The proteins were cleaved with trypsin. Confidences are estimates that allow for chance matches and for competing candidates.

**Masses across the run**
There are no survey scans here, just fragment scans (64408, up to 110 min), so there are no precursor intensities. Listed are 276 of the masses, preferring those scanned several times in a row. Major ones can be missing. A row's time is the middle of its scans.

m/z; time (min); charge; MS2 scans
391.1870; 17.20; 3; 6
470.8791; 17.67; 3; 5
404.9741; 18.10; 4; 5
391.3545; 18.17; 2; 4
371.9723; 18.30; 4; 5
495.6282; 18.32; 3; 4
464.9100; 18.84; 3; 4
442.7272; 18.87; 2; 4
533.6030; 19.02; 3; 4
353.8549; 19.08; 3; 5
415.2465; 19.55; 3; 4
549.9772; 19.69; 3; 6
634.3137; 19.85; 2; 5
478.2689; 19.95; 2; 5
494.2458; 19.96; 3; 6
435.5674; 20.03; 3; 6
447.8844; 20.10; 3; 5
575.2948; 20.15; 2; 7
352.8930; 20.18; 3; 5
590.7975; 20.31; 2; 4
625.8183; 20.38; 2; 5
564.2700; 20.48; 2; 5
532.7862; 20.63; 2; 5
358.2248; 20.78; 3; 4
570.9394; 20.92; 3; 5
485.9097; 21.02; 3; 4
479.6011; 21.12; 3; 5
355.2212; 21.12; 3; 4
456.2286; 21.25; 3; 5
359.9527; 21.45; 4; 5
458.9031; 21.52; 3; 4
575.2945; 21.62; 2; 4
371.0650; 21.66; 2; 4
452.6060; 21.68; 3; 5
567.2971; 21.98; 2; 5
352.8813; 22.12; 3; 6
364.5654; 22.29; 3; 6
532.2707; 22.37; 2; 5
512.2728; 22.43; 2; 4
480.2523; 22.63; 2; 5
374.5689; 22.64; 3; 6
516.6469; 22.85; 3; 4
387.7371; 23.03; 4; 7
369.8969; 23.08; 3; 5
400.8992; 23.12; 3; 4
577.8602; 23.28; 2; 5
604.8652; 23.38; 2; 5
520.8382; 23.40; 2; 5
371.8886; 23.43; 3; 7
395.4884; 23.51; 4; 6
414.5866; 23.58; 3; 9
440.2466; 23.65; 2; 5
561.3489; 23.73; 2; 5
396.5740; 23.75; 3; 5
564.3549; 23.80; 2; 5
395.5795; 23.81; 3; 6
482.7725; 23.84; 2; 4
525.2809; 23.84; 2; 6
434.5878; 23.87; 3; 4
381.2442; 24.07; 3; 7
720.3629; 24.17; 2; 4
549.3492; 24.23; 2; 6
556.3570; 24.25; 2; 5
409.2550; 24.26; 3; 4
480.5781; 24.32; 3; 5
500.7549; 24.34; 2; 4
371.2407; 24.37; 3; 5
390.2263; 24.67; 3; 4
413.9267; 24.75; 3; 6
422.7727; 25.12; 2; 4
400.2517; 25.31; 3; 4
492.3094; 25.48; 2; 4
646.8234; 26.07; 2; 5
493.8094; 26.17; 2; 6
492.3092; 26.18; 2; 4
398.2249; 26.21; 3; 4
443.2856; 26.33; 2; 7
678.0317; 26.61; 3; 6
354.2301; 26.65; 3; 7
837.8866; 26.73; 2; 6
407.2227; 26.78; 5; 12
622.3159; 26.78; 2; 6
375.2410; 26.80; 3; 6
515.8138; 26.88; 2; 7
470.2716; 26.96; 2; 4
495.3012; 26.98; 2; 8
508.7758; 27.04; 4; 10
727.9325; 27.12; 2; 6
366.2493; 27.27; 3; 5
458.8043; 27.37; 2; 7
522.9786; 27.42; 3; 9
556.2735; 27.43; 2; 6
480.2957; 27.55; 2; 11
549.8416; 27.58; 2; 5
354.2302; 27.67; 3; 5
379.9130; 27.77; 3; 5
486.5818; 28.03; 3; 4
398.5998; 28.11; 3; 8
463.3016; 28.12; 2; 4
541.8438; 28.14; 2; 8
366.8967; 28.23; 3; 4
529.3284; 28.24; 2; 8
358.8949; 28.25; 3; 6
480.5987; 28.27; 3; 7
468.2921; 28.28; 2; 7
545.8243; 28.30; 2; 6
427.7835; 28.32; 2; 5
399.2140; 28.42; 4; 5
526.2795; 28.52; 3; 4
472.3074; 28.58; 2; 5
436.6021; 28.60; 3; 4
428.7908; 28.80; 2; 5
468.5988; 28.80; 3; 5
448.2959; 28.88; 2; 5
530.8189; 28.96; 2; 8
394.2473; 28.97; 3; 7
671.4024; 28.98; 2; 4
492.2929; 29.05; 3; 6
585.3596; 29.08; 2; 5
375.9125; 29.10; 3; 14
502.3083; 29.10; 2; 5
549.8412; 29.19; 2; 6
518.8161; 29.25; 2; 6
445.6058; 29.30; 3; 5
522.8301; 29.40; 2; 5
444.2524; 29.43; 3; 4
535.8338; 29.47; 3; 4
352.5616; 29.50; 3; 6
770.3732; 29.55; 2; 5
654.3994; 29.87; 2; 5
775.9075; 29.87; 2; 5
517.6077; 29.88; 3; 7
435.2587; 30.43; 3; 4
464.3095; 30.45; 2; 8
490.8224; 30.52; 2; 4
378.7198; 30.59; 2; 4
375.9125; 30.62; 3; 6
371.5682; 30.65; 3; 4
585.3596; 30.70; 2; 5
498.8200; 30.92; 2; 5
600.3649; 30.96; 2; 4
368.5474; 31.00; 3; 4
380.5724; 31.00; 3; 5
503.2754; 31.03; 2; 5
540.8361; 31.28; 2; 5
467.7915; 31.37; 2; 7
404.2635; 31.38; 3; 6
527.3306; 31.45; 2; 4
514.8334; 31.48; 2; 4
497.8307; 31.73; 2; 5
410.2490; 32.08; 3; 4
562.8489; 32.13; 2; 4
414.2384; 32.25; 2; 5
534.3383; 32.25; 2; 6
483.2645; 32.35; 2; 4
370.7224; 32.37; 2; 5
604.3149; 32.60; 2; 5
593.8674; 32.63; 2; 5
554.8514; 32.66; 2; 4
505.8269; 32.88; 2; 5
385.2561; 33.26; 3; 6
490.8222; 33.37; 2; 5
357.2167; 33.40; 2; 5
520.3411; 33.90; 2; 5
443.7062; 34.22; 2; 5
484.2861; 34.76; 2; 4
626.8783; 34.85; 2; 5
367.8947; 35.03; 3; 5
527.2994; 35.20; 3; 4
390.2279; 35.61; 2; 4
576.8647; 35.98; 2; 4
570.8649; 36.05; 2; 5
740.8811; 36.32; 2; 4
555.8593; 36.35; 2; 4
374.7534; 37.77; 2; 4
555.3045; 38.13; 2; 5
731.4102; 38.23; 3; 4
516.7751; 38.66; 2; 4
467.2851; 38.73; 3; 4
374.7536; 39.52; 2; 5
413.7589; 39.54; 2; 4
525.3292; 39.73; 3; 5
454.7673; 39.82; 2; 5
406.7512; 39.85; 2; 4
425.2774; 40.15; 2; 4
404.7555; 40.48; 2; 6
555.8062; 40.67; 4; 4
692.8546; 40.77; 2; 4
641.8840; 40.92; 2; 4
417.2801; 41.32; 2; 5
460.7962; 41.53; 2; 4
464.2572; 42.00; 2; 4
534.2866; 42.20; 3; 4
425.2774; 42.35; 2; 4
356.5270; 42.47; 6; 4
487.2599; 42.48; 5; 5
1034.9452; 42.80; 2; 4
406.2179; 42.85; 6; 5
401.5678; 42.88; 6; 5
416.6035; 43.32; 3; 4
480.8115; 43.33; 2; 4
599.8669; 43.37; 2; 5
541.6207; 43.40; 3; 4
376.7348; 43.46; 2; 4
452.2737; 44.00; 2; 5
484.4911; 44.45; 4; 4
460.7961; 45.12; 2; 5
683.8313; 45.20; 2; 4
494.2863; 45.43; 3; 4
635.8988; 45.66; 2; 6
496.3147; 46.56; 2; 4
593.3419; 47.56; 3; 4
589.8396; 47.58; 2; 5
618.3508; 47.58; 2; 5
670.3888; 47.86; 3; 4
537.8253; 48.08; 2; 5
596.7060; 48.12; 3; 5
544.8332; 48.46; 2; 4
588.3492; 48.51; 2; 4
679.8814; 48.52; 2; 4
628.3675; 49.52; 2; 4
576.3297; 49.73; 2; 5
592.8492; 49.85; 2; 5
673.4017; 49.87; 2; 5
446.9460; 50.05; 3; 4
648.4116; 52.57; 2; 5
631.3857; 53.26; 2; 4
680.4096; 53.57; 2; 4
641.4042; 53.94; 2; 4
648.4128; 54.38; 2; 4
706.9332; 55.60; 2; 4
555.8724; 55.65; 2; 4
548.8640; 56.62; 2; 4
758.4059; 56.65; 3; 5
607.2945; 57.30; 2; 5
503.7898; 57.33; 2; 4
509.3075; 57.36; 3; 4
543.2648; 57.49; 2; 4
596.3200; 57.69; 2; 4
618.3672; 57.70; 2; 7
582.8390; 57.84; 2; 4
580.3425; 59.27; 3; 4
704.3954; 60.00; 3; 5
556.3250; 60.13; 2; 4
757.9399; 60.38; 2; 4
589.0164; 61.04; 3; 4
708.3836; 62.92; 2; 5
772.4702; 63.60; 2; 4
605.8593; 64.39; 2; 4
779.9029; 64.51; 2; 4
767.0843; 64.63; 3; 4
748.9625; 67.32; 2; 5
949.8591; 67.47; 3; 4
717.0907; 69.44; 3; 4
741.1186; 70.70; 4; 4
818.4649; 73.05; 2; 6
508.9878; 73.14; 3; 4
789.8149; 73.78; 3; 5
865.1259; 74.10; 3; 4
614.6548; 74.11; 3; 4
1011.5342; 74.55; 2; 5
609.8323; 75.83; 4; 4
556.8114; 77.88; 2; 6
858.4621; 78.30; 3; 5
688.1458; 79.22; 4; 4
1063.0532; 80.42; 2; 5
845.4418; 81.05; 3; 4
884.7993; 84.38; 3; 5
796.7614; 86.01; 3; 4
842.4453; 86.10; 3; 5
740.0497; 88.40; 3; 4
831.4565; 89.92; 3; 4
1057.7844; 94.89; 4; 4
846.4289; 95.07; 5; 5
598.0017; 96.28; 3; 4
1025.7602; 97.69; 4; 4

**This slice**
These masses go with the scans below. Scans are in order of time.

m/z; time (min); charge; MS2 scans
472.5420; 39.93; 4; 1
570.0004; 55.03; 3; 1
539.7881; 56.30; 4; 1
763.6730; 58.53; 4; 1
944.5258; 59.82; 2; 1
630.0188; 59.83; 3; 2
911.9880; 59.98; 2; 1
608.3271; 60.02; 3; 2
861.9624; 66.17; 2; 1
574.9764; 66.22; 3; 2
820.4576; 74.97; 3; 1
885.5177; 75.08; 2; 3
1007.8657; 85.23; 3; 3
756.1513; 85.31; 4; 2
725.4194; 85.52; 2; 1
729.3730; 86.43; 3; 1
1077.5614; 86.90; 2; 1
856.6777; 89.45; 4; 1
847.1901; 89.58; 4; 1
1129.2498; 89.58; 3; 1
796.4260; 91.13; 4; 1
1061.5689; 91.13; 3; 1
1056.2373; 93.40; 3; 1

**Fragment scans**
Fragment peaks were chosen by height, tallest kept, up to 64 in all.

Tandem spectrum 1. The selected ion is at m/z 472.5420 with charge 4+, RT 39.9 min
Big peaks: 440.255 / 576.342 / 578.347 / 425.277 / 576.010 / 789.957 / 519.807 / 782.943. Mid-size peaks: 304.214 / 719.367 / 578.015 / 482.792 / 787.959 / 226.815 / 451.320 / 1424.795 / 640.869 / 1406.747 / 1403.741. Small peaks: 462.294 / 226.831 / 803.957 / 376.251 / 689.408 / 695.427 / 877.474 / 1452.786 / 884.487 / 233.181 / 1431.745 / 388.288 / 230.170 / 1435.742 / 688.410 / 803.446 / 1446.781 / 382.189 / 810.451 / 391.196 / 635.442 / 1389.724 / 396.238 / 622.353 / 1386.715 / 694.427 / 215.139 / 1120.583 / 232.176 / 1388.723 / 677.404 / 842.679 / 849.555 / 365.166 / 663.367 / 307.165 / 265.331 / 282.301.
Matched peaks: 304.21 [y2 2+], 376.25 [b1], 425.28 [y4 2+], 462.29 [b3 2+], 482.79 [y5 2+], 519.81 [b4 2+], 640.87 [b6 2+], 663.37 [internal-K(tmtpro)DD], 849.56 [y4]
Candidate: (tmtpro)-AK(tmtpro)DDIEK(tmtpro)R [moderate]; alternatively (tmtpro)-AK(tmtpro)DDLEK(tmtpro)R [very weak]

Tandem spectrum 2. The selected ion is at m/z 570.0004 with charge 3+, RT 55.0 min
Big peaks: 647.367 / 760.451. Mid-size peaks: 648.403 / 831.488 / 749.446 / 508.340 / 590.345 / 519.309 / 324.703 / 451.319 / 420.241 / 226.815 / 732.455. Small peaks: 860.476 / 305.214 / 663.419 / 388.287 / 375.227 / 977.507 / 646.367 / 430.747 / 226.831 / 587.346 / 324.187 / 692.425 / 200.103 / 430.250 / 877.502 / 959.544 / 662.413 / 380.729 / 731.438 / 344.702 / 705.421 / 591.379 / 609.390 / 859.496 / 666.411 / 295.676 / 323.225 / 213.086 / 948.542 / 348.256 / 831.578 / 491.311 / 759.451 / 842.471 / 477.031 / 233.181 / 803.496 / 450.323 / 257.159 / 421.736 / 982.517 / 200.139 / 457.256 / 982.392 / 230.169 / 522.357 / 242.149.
Matched peaks: -
Candidate: unassigned

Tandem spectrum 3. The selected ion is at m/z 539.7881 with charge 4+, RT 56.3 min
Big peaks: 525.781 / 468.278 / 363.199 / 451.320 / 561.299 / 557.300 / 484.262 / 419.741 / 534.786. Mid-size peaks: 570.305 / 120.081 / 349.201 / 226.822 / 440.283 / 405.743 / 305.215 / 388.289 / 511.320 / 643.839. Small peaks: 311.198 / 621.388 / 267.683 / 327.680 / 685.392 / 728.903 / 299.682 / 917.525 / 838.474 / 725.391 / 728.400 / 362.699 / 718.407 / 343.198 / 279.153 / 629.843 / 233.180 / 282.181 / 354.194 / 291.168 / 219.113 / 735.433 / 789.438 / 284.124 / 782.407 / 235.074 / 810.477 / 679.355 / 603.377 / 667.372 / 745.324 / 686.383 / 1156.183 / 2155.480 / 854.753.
Matched peaks: 120.08 [immonium F], 219.11 [internal-AF], 235.07 [internal-SM(ox)], 267.68 [y2-CH4SO 2+], 279.15 [b2 2+], 282.18 [internal-PAI], 291.17 [y2-NH3 2+], 299.68 [y2 2+], 305.22 [intact tag], 311.20 [y3-CH4SO 2+], 327.68 [b3 2+], 343.20 [y3 2+], 354.19 [b4-H2O 2+], 363.20 [b4 2+], 419.74 [b5 2+], 451.32 [y1], 484.26 [b6 2+], 525.78 [b7-H2O 2+], 534.79 [b7 2+], 557.30 [b2], 561.30 [b8-H2O 2+], 570.31 [b8 2+], 621.39 [y3-CH4SO], 643.84 [b9 2+], 667.37 [y3-H2O], 679.36 [b10 2+], 685.39 [y3], 725.39 [b4], 735.43 [y4-CH4SO], 782.41 [y4-NH3], 810.48 [a5], 838.47 [b5]
Candidate: (tmtpro)-DHPAIETAFANSM(ox)K(tmtpro) [very strong]

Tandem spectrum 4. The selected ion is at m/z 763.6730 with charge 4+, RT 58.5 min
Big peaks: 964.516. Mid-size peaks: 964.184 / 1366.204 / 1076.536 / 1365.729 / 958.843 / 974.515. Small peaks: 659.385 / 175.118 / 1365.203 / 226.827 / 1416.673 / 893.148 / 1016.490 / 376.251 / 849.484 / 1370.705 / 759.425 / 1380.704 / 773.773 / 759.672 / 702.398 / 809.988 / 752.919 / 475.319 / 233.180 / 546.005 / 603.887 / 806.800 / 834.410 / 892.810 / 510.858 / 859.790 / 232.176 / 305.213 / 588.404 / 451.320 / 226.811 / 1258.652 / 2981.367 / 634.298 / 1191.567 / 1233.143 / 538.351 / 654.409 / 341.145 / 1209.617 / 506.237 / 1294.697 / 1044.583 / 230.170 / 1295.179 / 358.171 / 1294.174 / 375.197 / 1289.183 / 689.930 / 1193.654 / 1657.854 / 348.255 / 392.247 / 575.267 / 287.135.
Matched peaks: 175.12 [y1], 287.14 [y2-NH3], 305.21 [intact tag], 341.15 [internal-PQD], 348.26 [a1], 358.17 [y3-NH3], 375.20 [y3], 376.25 [b1], 475.32 [b2], 506.24 [y4], 510.86 [b4 2+], 546.01 [b10 3+], 588.40 [b3], 603.89 [b6 2+], 634.30 [y5], 654.41 [b7 2+], 659.39 [b13 3+], 689.93 [b8 2+], 702.40 [b14 3+], 773.77 [b16 3+], 806.80 [b17 3+], 809.99 [b10-NH3 2+], 834.41 [y7], 849.48 [b18 3+], 859.79 [y20 3+], 892.81 [y21 3+], 893.15 [y21 3+ M+1], 1016.49 [y18 2+], 1044.58 [b14-NH3 2+], 1076.54 [y9], 1191.57 [y10], 1289.18 [y20 2+], 1416.67 [y12]
Candidate: (tmtpro)-AVIK(tmtpro)GETATRPQDEITVQMAER [very strong]

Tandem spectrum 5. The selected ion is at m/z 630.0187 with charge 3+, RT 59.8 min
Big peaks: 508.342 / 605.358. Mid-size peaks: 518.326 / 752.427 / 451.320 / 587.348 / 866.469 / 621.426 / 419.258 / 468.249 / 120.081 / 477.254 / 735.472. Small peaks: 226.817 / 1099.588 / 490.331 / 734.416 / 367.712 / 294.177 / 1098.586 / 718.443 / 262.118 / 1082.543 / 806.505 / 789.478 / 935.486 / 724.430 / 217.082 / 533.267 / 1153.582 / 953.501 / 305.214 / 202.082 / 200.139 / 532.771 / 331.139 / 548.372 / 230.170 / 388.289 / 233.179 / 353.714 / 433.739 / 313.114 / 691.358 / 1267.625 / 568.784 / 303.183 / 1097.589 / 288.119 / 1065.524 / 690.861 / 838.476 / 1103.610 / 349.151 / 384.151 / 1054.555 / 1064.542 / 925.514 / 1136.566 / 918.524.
Matched peaks: 120.08 [immonium F], 202.08 [internal-NS], 217.08 [internal-SE], 262.12 [internal-FN], 288.12 [internal-SEA], 305.21 [intact tag], 331.14 [internal-SFN-H2O], 349.15 [internal-SFN], 419.26 [b1], 451.32 [y1], 490.33 [a2], 508.34 [y2], 518.33 [b2], 587.35 [b3-H2O], 605.36 [b3], 621.43 [y3], 718.44 [y4-NH3], 724.43 [a4], 734.42 [b4-H2O], 735.47 [y4], 752.43 [b4], 789.48 [y5-NH3], 806.51 [y5], 838.48 [a5], 866.47 [b5], 918.52 [y6-NH3], 935.49 [b6-H2O], 953.50 [b6], 1054.56 [a7], 1064.54 [b7-H2O], 1065.52 [b7-NH3], 1082.54 [b7], 1153.58 [b8], 1267.63 [b9]
Candidate: (tmtpro)-NVSFNSEANLGK(tmtpro) [very strong]

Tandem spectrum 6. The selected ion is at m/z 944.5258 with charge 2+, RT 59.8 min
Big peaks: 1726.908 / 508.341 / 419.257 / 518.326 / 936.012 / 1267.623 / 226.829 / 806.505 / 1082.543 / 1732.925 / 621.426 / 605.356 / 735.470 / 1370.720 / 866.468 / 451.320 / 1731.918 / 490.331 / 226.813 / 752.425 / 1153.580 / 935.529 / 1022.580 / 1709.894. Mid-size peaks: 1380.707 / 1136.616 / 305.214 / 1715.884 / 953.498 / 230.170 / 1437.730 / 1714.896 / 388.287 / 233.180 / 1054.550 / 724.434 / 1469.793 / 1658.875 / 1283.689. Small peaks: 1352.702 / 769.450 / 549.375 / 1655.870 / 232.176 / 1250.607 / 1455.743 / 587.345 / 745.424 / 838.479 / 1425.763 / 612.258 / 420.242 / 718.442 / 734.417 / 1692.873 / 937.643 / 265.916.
Same neutral mass as scan 5, at another charge and at about the same time. Recurring here: that scan's b7, b8, b9, y1, y2, y3, y4 and y5.
Matched peaks: 305.21 [intact tag], 419.26 [b1], 451.32 [y1], 490.33 [a2], 508.34 [y2], 518.33 [b2], 587.35 [b3-H2O], 605.36 [b3], 621.43 [y3], 718.44 [y4-NH3], 724.43 [a4], 734.42 [b4-H2O], 735.47 [y4], 752.43 [b4], 806.51 [y5], 838.48 [a5], 866.47 [b5], 936.01 [precursor-NH3 2+], 953.50 [b6], 1022.58 [y7], 1054.55 [a7], 1082.54 [b7], 1136.62 [y8], 1153.58 [b8], 1250.61 [b9-NH3], 1267.62 [b9], 1283.69 [y9], 1352.70 [y10-H2O], 1370.72 [y10], 1380.71 [b10], 1437.73 [b11], 1469.79 [y11]
Candidate: (tmtpro)-NVSFNSEANLGK(tmtpro) [very strong]

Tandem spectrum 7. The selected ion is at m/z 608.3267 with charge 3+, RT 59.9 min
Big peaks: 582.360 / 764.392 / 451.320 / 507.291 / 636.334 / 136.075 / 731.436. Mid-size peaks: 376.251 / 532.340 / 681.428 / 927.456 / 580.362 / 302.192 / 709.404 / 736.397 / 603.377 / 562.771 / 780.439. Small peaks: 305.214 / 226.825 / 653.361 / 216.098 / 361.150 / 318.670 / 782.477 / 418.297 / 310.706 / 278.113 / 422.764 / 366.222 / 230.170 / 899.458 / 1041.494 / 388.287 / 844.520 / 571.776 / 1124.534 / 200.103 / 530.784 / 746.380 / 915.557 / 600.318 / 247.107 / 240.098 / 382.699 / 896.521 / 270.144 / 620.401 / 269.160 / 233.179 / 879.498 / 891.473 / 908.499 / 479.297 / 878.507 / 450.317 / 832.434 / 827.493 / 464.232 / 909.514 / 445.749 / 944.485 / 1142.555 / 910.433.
Matched peaks: 136.08 [immonium Y], 216.10 [internal-NT], 278.11 [internal-YN], 305.21 [intact tag], 376.25 [b1], 451.32 [y1], 479.30 [a2], 507.29 [b2], 582.36 [y2], 636.33 [b3], 681.43 [y3], 736.40 [a4], 746.38 [b4-H2O], 764.39 [b4], 782.48 [y4], 878.51 [y5-H2O], 879.50 [y5-NH3], 896.52 [y5], 899.46 [a5], 910.43 [b5-NH3], 927.46 [b5], 1041.49 [b6], 1124.53 [b7-H2O], 1142.56 [b7]
Candidate: (tmtpro)-AMEQYNTVMK(tmtpro) [very strong]

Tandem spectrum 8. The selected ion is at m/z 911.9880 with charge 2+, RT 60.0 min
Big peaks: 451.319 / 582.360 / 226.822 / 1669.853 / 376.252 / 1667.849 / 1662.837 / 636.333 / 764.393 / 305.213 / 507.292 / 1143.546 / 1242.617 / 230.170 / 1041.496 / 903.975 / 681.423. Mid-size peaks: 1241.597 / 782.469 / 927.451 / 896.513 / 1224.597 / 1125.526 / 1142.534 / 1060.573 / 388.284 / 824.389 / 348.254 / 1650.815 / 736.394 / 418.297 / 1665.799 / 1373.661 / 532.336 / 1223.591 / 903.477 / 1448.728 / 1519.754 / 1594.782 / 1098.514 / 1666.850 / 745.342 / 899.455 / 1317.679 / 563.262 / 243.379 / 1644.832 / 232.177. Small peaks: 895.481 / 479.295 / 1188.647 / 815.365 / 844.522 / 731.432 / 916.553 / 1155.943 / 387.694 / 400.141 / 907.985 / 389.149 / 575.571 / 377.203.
Same neutral mass as scan 7, in a different charge state and at about the same time. Recurring here: that scan's b5, b6, b7, y1, y2, y3, y4 and y5.
Matched peaks: 305.21 [intact tag], 348.25 [a1], 376.25 [b1], 389.15 [internal-MEQ], 451.32 [y1], 479.30 [a2], 507.29 [b2], 582.36 [y2], 636.33 [b3], 681.42 [y3], 736.39 [a4], 764.39 [b4], 782.47 [y4], 896.51 [y5], 899.46 [a5], 903.48 [precursor-NH3 2+], 927.45 [b5], 1041.50 [b6], 1125.53 [b7-NH3], 1142.53 [b7], 1223.59 [b8-H2O], 1224.60 [b8-NH3], 1241.60 [b8]
Candidate: (tmtpro)-AMEQYNTVMK(tmtpro) [very strong]

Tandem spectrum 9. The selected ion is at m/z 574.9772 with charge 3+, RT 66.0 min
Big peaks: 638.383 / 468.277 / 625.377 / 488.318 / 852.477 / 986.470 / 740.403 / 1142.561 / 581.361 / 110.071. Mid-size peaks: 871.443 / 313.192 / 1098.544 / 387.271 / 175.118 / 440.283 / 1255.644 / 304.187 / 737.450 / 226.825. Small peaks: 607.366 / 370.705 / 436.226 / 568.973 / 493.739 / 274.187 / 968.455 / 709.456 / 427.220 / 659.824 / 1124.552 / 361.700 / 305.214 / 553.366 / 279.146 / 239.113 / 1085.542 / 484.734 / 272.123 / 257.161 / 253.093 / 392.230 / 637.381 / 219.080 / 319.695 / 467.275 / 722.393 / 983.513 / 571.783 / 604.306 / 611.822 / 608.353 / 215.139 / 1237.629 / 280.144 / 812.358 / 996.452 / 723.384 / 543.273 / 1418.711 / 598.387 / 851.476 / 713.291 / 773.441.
Matched peaks: 110.07 [immonium H], 175.12 [y1], 215.14 [internal-TL], 239.11 [internal-HT], 253.09 [internal-DH], 257.16 [y2-NH3], 272.12 [internal-GVD], 274.19 [y2], 304.19 [y5-H2O 2+], 305.21 [intact tag], 313.19 [y5 2+], 361.70 [y6-H2O 2+], 370.71 [y6 2+], 387.27 [y3], 427.22 [y7-H2O 2+], 436.23 [y7 2+], 440.28 [a1], 468.28 [b1], 484.73 [y8-H2O 2+], 488.32 [y4], 493.74 [y8 2+], 543.27 [y9 2+], 553.37 [a2], 568.97 [precursor-H2O 3+], 571.78 [y10 2+], 581.36 [b2], 607.37 [y5-H2O], 608.35 [y5-NH3], 625.38 [y5], 638.38 [b3], 659.82 [b9-H2O 2+], 709.46 [a4], 722.39 [y6-H2O], 723.38 [y6-NH3], 737.45 [b4], 740.40 [y6], 852.48 [b5], 871.44 [y7], 968.46 [y8-H2O], 983.51 [b6], 986.47 [y8], 1085.54 [y9], 1098.54 [b7], 1124.55 [y10-H2O], 1142.56 [y10], 1237.63 [y11-H2O], 1255.64 [y11]
Candidate: (tmtpro)-YIGVDMDHTLVR [very strong]

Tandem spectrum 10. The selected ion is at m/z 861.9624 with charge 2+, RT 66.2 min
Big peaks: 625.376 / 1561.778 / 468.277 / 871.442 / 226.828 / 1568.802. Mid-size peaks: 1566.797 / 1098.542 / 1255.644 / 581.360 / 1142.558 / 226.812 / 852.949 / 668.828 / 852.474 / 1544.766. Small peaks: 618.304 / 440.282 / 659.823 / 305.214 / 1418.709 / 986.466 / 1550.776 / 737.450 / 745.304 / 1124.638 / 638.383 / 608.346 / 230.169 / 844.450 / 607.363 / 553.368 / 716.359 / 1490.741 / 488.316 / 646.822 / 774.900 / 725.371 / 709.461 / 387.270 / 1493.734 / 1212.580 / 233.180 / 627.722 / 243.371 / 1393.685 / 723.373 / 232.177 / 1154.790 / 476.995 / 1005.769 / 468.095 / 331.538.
The same neutral mass as scan 9, in a different charge state and at about the same time. Shared peaks include scan 9's b7, y3, y4, y5, y7, y8, y10 and y11.
Matched peaks: 305.21 [intact tag], 387.27 [y3], 440.28 [a1], 468.28 [b1], 488.32 [y4], 553.37 [a2], 581.36 [b2], 607.36 [y5-H2O], 608.35 [y5-NH3], 618.30 [b8 2+], 625.38 [y5], 638.38 [b3], 659.82 [b9-H2O 2+], 668.83 [b9 2+], 716.36 [b10-H2O 2+], 723.37 [y6-NH3], 725.37 [b10 2+], 737.45 [b4], 774.90 [b11 2+], 852.47 [b5], 852.95 [precursor-H2O 2+], 871.44 [y7], 986.47 [y8], 1098.54 [b7], 1142.56 [y10], 1255.64 [y11]
Candidate: (tmtpro)-YIGVDMDHTLVR [very strong]

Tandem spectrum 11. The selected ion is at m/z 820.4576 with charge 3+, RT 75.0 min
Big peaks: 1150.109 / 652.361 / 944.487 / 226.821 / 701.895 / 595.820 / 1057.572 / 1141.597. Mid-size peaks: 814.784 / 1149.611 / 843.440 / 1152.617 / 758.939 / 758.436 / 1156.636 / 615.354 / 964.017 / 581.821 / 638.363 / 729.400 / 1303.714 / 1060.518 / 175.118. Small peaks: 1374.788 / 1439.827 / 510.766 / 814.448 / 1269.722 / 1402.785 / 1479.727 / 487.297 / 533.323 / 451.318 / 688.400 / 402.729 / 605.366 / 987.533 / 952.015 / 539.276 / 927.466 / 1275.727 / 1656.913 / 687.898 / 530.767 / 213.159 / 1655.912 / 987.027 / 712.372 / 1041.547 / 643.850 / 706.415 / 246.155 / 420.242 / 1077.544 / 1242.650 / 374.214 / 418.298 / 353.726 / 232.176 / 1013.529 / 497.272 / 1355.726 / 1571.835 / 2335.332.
Matched peaks: 175.12 [y1], 213.16 [internal-LV], 246.16 [y2], 374.21 [y3], 402.73 [b4 2+], 418.30 [b1], 487.30 [y4], 510.77 [b6 2+], 530.77 [b7-NH3 2+], 533.32 [b2], 539.28 [b7 2+], 595.82 [b8 2+], 615.35 [y6], 643.85 [b9-NH3 2+], 652.36 [b9 2+], 701.90 [b10 2+], 712.37 [y7-NH3], 729.40 [y7], 758.44 [b11 2+], 758.94 [b11 2+ M+1], 814.45 [precursor-H2O 3+], 814.78 [precursor-NH3 3+], 843.44 [y8], 927.47 [y9-NH3], 944.49 [y9], 964.02 [y18 2+], 987.03 [b16 2+], 987.53 [b16 2+ M+1], 1057.57 [y10], 1060.52 [b7-NH3], 1077.54 [b7], 1156.64 [y11], 1269.72 [y12], 1303.71 [b9], 1374.79 [a10], 1402.79 [b10], 1439.83 [y14], 1655.91 [y16], 1656.91 [y16 M+1]
Candidate: (tmtpro)-LDRDSEGLLVLTNNGALQAR [very strong]

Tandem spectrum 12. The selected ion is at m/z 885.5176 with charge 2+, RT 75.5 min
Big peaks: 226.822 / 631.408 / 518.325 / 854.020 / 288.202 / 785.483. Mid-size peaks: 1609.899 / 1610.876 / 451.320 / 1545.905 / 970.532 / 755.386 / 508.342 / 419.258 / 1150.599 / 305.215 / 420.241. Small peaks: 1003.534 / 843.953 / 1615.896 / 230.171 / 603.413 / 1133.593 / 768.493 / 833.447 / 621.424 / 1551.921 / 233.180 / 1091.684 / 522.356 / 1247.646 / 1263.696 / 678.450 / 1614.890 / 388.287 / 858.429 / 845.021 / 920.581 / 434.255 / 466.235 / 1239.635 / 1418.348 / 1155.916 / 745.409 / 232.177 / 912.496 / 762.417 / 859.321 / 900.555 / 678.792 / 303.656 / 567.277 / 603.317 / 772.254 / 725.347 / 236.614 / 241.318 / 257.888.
Matched peaks: 305.22 [intact tag], 420.24 [b1], 451.32 [y1], 522.36 [y2], 567.28 [b2], 603.41 [y3-H2O], 621.42 [y3], 678.45 [y4], 920.58 [y6]
Candidate: (tmtpro)-DM(ox)IGILEGVAK(tmtpro) [strong]

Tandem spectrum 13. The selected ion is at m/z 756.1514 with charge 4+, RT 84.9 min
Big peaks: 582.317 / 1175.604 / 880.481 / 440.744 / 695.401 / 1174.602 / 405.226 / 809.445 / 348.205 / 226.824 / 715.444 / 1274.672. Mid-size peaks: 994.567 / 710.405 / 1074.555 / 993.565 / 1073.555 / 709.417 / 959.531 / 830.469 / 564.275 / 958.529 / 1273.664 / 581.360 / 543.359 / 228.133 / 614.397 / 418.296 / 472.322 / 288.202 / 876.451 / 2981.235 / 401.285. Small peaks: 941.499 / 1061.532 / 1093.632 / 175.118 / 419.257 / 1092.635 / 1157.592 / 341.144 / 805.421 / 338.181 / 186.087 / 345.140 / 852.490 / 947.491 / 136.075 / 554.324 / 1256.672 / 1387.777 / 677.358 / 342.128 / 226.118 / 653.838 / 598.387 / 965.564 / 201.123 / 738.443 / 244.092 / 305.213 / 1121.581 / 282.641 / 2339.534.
Matched peaks: 136.08 [immonium Y], 175.12 [y1], 282.64 [y4 2+], 305.21 [intact tag], 338.18 [y2], 418.30 [b1], 564.28 [y4], 581.36 [b2], 677.36 [y5], 709.42 [b3], 805.42 [y6], 876.45 [y7], 947.49 [y8], 1061.53 [y9], 1121.58 [b7], 1157.59 [y10-NH3]
Candidate: (tmtpro)-LYQPQ(deam)DATTNPSLILNAAQIPEYR [weak]; alternatively (tmtpro)-LYQ(deam)PQDATTNPSLILNAAQIPEYR [very weak]; alternatively (tmtpro)-LYQPQDATTN(deam)PSLILNAAQIPEYR [very weak]

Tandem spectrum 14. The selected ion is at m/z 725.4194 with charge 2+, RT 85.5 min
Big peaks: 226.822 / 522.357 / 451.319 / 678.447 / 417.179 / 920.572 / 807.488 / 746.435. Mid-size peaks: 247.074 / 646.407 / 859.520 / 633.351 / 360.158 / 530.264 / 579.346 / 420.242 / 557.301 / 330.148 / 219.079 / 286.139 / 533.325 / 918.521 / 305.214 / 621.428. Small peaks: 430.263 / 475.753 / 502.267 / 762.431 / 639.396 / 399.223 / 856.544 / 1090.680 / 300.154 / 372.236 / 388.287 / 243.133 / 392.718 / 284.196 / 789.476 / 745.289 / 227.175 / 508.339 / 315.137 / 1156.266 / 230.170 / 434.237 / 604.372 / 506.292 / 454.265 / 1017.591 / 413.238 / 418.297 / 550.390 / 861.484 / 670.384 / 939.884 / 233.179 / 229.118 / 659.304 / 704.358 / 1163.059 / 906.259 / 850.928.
Against scan 12, the neutral mass is about 320.20 Da lighter. The peaks in common include scan 12's y1, y2, y3, y4 and y6. Shifted by that mass: scan 12's b2 to 247.07.
Matched peaks: 219.08 [a2], 227.18 [internal-IL], 243.13 [internal-LE], 247.07 [b2], 284.20 [internal-IGI], 286.14 [internal-EGV], 300.15 [internal-LEG], 305.21 [intact tag], 360.16 [b3], 399.22 [internal-LEGV], 413.24 [internal-GILE], 417.18 [b4], 451.32 [y1], 502.27 [a5], 522.36 [y2], 530.26 [b5], 621.43 [y3], 678.45 [y4], 789.48 [y5-H2O], 807.49 [y5], 920.57 [y6], 1090.68 [y8]
Candidate: DMIGILEGVAK(tmtpro) [very strong]

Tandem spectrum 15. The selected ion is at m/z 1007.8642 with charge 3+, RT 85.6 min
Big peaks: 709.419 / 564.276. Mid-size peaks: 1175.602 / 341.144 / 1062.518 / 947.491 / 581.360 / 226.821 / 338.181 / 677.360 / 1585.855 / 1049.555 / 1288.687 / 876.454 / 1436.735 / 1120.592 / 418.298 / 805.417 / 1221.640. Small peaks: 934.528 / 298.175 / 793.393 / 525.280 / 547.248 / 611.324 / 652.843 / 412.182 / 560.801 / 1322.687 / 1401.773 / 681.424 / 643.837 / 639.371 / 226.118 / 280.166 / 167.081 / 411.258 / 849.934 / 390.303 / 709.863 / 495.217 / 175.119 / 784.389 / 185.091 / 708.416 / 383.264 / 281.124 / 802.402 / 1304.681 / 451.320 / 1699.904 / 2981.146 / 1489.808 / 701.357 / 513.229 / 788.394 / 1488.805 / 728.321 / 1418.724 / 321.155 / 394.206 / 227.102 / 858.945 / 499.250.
Matched peaks: 167.08 [internal-PS-H2O], 175.12 [y1], 185.09 [internal-PS], 226.12 [internal-QP], 227.10 [internal-PE], 280.17 [internal-PSL-H2O], 298.18 [internal-PSL], 321.16 [y2-NH3], 338.18 [y2], 341.14 [internal-PQD], 390.30 [a1], 394.21 [y6-H2O 2+], 411.26 [internal-PSLI], 412.18 [internal-PQDA], 418.30 [b1], 513.23 [internal-PQDAT], 547.25 [y4-NH3], 564.28 [y4], 581.36 [b2], 639.37 [internal-PSLILN(deam)], 677.36 [y5], 681.42 [a3], 709.42 [b3], 788.39 [y6-NH3], 805.42 [y6], 876.45 [y7], 934.53 [b5], 947.49 [y8], 1049.56 [b6], 1062.52 [y9], 1120.59 [b7], 1175.60 [y10], 1221.64 [b8], 1288.69 [y11], 1304.68 [b9-H2O], 1322.69 [b9], 1401.77 [y12], 1418.72 [b10-H2O], 1436.74 [b10], 1488.81 [y13], 1489.81 [y13 M+1], 1585.86 [y14], 1699.90 [y15]
Candidate: (tmtpro)-LYQPQDATTNPSLILN(deam)AAQIPEYR [very strong]

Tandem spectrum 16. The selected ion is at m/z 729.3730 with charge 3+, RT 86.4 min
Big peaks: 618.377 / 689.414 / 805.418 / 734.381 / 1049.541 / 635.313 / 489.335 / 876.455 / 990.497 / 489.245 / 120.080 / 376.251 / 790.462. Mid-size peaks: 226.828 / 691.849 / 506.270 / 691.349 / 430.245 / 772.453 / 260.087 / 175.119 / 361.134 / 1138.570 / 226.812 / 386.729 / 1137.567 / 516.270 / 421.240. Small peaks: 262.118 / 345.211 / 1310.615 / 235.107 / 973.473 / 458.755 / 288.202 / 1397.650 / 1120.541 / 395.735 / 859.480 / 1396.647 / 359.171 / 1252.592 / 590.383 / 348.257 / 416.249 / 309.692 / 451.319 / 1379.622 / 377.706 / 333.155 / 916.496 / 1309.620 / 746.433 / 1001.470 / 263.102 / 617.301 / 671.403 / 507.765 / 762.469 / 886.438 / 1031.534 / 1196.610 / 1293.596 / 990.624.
Matched peaks: 120.08 [immonium F], 175.12 [y1], 235.11 [internal-DF-CO], 260.09 [internal-SGD], 262.12 [internal-FN], 263.10 [internal-DF], 288.20 [y2], 333.16 [internal-FNA], 348.26 [a1], 361.13 [internal-TSGD], 376.25 [b1], 489.25 [y3-NH3], 489.34 [b2], 506.27 [y3], 590.38 [a3], 617.30 [y4-H2O], 618.38 [b3], 635.31 [y4], 671.40 [b4-H2O], 689.41 [b4], 734.38 [y5], 762.47 [a5], 772.45 [b5-H2O], 790.46 [b5], 805.42 [y6], 859.48 [b6-H2O], 876.46 [y7], 916.50 [b7-H2O], 973.47 [y8-NH3], 990.50 [y8], 1031.53 [b8-H2O], 1049.54 [b8], 1120.54 [y9-NH3], 1137.57 [y9], 1138.57 [y9 M+1], 1196.61 [b9], 1252.59 [y10], 1309.62 [y11], 1379.62 [y12-NH3], 1396.65 [y12], 1397.65 [y12 M+1]
Candidate: (tmtpro)-ALEATSGDFNAAVEW(diox)LR [strong]

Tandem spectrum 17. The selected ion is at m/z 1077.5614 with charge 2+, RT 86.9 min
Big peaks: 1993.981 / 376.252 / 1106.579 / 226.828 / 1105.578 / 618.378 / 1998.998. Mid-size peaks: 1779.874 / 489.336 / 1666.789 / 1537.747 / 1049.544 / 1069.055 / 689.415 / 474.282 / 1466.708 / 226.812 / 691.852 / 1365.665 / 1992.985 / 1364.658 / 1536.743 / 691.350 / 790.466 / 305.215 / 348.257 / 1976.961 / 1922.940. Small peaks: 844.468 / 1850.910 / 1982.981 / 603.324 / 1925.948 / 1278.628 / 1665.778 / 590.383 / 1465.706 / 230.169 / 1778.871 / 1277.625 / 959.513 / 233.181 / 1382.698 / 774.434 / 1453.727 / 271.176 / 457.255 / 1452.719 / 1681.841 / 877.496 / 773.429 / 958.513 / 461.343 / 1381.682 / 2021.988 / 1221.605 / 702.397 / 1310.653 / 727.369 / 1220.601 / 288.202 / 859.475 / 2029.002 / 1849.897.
Relative to scan 16, the neutral mass is about 31.99 Da lighter. The peaks in common include that scan's b1, b2, b3, b4, b5, b8 and y2. Moved by the same mass: scan 16's y3 to 474.28, y4 to 603.32, y5 to 702.40, y6 to 773.43, y7 to 844.47.
Matched peaks: 271.18 [y2-NH3], 288.20 [y2], 305.22 [intact tag], 348.26 [a1], 376.25 [b1], 457.26 [y3-NH3], 461.34 [a2], 474.28 [y3], 489.34 [b2], 590.38 [a3], 603.32 [y4], 618.38 [b3], 689.42 [b4], 702.40 [y5], 773.43 [y6], 790.47 [b5], 844.47 [y7], 877.50 [b6], 958.51 [y8], 1049.54 [b8], 1069.06 [precursor-NH3 2+], 1105.58 [y9], 1106.58 [y9 M+1], 1220.60 [y10], 1221.61 [y10 M+1], 1277.63 [y11], 1278.63 [y11 M+1], 1310.65 [b10], 1364.66 [y12], 1365.67 [y12 M+1], 1381.68 [b11], 1382.70 [b11 M+1], 1452.72 [b12], 1453.73 [b12 M+1], 1465.71 [y13], 1536.74 [y14], 1665.78 [y15], 1778.87 [y16], 1849.90 [b15-NH3]
Candidate: (tmtpro)-ALEATSGDFNAAVEWLR [very strong]

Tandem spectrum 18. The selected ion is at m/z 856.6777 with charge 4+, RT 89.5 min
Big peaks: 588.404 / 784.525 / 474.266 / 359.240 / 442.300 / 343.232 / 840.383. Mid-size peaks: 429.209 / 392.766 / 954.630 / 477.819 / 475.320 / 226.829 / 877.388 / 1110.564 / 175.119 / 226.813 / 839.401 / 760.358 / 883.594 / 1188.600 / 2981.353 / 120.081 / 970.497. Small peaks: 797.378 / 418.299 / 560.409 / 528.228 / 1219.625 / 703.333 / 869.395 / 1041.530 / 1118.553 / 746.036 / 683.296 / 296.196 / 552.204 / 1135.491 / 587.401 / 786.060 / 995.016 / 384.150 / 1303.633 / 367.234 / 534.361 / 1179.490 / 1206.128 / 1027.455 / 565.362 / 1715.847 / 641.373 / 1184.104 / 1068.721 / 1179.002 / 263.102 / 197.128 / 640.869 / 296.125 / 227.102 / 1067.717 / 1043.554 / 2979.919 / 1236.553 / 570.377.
Matched peaks: 120.08 [immonium F], 175.12 [y1], 197.13 [internal-PV], 263.10 [internal-DF], 296.20 [internal-PVV], 359.24 [y3], 367.23 [internal-GIPV], 384.15 [internal-PGND], 418.30 [b1], 429.21 [y8 2+], 474.27 [y4], 475.32 [b2], 560.41 [a3], 588.40 [b3], 703.33 [y6], 760.36 [y7], 784.53 [b5], 839.40 [y8-H2O], 840.38 [y8-NH3], 877.39 [y16 2+], 883.59 [b6], 954.63 [b7], 970.50 [y9], 1041.53 [y10], 1067.72 [b8], 1068.72 [b8 M+1], 1179.00 [y22 2+], 1188.60 [y11], 1303.63 [y12]
Candidate: (tmtpro)-LGIPVVAIADTNSDPESVDFAIPGNDDAIR, carrying a calcium ion in place of two protons (+37.947 Da) at an undetermined site [strong]

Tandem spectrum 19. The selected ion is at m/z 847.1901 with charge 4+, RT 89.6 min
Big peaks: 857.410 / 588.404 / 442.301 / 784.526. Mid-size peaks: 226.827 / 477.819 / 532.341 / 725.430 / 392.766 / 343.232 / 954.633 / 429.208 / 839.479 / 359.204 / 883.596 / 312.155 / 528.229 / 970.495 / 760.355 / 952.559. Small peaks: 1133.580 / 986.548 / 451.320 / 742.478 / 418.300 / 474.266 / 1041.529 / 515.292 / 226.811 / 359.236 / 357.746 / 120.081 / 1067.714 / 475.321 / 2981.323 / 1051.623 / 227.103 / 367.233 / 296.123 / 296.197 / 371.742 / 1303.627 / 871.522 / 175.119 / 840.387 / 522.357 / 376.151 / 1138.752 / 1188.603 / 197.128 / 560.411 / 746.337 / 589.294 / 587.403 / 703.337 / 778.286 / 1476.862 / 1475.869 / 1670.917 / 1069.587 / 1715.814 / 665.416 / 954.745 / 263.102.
Relative to scan 18, this peptide measures about 37.95 Da lighter. Recurring here: that scan's y4, y6, y7, y8 2+, y9, y10, y11 and y12.
Matched peaks: 120.08 [immonium F], 175.12 [y1], 197.13 [internal-PV], 227.10 [internal-PE], 263.10 [internal-DF], 296.20 [internal-PVV], 359.24 [y3], 367.23 [internal-GIPV], 418.30 [b1], 429.21 [y8 2+], 474.27 [y4], 475.32 [b2], 528.23 [internal-PESVD], 560.41 [a3], 588.40 [b3], 589.29 [y5], 703.34 [y6], 760.36 [y7], 784.53 [b5], 840.39 [y8-NH3], 857.41 [y8], 883.60 [b6], 954.63 [b7], 970.50 [y9], 1041.53 [y10], 1067.71 [b8], 1138.75 [b9], 1188.60 [y11], 1303.63 [y12], 1670.92 [b14], 1715.81 [y16]
Candidate: (tmtpro)-LGIPVVAIADTNSDPESVDFAIPGNDDAIR [very strong]

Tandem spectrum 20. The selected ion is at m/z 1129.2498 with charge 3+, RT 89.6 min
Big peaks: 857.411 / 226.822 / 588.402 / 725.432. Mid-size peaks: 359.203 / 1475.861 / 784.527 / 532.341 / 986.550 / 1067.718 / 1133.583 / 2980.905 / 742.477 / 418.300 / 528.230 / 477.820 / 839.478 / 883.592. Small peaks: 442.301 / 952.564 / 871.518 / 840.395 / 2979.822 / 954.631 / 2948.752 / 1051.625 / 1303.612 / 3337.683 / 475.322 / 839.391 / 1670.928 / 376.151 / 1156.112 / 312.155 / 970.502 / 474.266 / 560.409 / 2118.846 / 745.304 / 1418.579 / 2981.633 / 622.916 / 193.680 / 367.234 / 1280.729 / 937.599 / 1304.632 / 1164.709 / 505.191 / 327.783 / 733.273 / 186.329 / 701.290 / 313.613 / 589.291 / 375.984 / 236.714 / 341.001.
The same neutral mass as scan 19, at another charge and at about the same time. Shared peaks include scan 19's b7, b8, b14, y4, y5, y8, y9 and y12.
Matched peaks: 367.23 [internal-GIPV], 418.30 [b1], 474.27 [y4], 475.32 [b2], 528.23 [internal-PESVD], 560.41 [a3], 588.40 [b3], 589.29 [y5], 784.53 [b5], 839.39 [y8-H2O], 840.40 [y8-NH3], 857.41 [y8], 883.59 [b6], 954.63 [b7], 970.50 [y9], 1067.72 [b8], 1303.61 [y12], 1670.93 [b14]
Candidate: (tmtpro)-LGIPVVAIADTNSDPESVDFAIPGNDDAIR [strong]

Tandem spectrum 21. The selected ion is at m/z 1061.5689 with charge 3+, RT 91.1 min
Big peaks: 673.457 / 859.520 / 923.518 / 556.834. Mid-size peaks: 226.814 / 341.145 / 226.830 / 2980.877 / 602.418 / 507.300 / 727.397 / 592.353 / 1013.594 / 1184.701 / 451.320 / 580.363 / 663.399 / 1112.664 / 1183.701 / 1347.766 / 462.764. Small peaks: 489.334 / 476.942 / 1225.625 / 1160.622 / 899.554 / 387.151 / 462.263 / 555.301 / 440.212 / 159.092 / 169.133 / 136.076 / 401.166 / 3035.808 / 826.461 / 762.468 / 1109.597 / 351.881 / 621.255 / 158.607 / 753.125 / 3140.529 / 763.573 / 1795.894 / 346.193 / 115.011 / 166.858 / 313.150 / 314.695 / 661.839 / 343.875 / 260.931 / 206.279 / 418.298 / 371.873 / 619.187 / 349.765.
Matched peaks: 136.08 [immonium Y], 159.09 [immonium W], 341.15 [internal-PEN], 387.15 [internal-VGDD], 401.17 [internal-GDDL], 418.30 [b1], 440.21 [internal-PENV], 451.32 [y1], 462.26 [y5 2+], 489.33 [b2], 555.30 [y6 2+], 580.36 [y2], 602.42 [b3], 663.40 [y3-CH4SO], 673.46 [b4], 727.40 [y3], 762.47 [y4-CH4SO], 826.46 [y4], 859.52 [y5-CH4SO], 899.55 [b6], 923.52 [y5], 1013.59 [b7], 1109.60 [y6], 1112.66 [b8], 1160.62 [y7-CH4SO], 1183.70 [b9], 1184.70 [b9 M+1]
Candidate: (tmtpro)-LAIAPENVAYVGDDLIDWPVM(ox)EK(tmtpro) [very strong]

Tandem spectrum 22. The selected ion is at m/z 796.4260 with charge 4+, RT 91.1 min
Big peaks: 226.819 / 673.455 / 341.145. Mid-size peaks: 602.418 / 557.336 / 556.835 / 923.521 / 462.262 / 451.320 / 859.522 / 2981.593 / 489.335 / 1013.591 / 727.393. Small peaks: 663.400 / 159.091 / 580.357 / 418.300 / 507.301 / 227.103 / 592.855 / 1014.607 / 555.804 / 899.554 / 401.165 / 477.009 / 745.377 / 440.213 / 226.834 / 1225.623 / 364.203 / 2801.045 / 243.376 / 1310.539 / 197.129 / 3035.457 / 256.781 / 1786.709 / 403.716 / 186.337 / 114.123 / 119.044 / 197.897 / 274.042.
The same neutral mass as scan 21, in a different charge state and at about the same time. Recurring here: that scan's b4, b6, b7, y1, y2, y3, y5 and y5 2+.
Matched peaks: 159.09 [immonium W], 197.13 [internal-PV], 227.10 [internal-PE], 341.15 [internal-PEN], 364.20 [y3 2+], 401.17 [internal-GDDL], 418.30 [b1], 440.21 [internal-PENV], 451.32 [y1], 462.26 [y5 2+], 489.34 [b2], 580.36 [y2], 602.42 [b3], 663.40 [y3-CH4SO], 673.46 [b4], 727.39 [y3], 859.52 [y5-CH4SO], 899.55 [b6], 923.52 [y5], 1013.59 [b7]
Candidate: (tmtpro)-LAIAPENVAYVGDDLIDWPVM(ox)EK(tmtpro) [strong]

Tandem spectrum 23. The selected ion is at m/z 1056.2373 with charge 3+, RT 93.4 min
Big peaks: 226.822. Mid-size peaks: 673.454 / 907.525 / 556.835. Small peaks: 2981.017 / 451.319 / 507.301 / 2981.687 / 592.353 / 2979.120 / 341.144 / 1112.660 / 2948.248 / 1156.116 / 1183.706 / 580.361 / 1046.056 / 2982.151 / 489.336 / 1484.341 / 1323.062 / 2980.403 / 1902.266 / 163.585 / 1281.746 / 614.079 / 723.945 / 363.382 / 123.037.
Against scan 22, this peptide measures about 15.98 Da lighter. The peaks in common include that scan's b2, b4, y1 and y2. Moved by the same mass: scan 22's y5 to 907.53.
Matched peaks: 341.14 [internal-PEN], 451.32 [y1], 489.34 [b2], 580.36 [y2], 673.45 [b4], 907.53 [y5], 1112.66 [b8], 1183.71 [b9]
Candidate: (tmtpro)-LAIAPENVAYVGDDLIDWPVMEK(tmtpro) [strong]

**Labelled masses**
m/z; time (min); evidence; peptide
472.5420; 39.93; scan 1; (tmtpro)-AK(tmtpro)DDIEK(tmtpro)R (I or L uncertain)
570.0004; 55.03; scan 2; unknown
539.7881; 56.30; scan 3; (tmtpro)-DHPAIETAFANSM(ox)K(tmtpro)
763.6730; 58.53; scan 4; (tmtpro)-AVIK(tmtpro)GETATRPQDEITVQMAER
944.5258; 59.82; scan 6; (tmtpro)-NVSFNSEANLGK(tmtpro)
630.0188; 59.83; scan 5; (tmtpro)-NVSFNSEANLGK(tmtpro)
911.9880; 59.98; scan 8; (tmtpro)-AMEQYNTVMK(tmtpro)
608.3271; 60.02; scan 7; (tmtpro)-AMEQYNTVMK(tmtpro)
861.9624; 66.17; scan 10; (tmtpro)-YIGVDMDHTLVR
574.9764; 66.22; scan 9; (tmtpro)-YIGVDMDHTLVR
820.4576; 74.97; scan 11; (tmtpro)-LDRDSEGLLVLTNNGALQAR
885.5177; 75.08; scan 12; (tmtpro)-DM(ox)IGILEGVAK(tmtpro)
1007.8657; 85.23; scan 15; (tmtpro)-LYQPQDATTNPSLILN(deam)AAQIPEYR
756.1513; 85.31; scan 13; (tmtpro)-LYQPQ(deam)DATTNPSLILNAAQIPEYR (site uncertain)
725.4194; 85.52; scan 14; DMIGILEGVAK(tmtpro)
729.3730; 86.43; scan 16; (tmtpro)-ALEATSGDFNAAVEW(diox)LR
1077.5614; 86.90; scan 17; (tmtpro)-ALEATSGDFNAAVEWLR
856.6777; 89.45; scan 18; (tmtpro)-LGIPVVAIADTNSDPESVDFAIPGNDDAIR with a calcium ion in place of two protons (+37.947 Da) (unlocalised)
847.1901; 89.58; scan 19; (tmtpro)-LGIPVVAIADTNSDPESVDFAIPGNDDAIR
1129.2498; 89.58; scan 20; (tmtpro)-LGIPVVAIADTNSDPESVDFAIPGNDDAIR
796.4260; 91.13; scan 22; (tmtpro)-LAIAPENVAYVGDDLIDWPVM(ox)EK(tmtpro)
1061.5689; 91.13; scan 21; (tmtpro)-LAIAPENVAYVGDDLIDWPVM(ox)EK(tmtpro)
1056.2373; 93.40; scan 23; (tmtpro)-LAIAPENVAYVGDDLIDWPVMEK(tmtpro)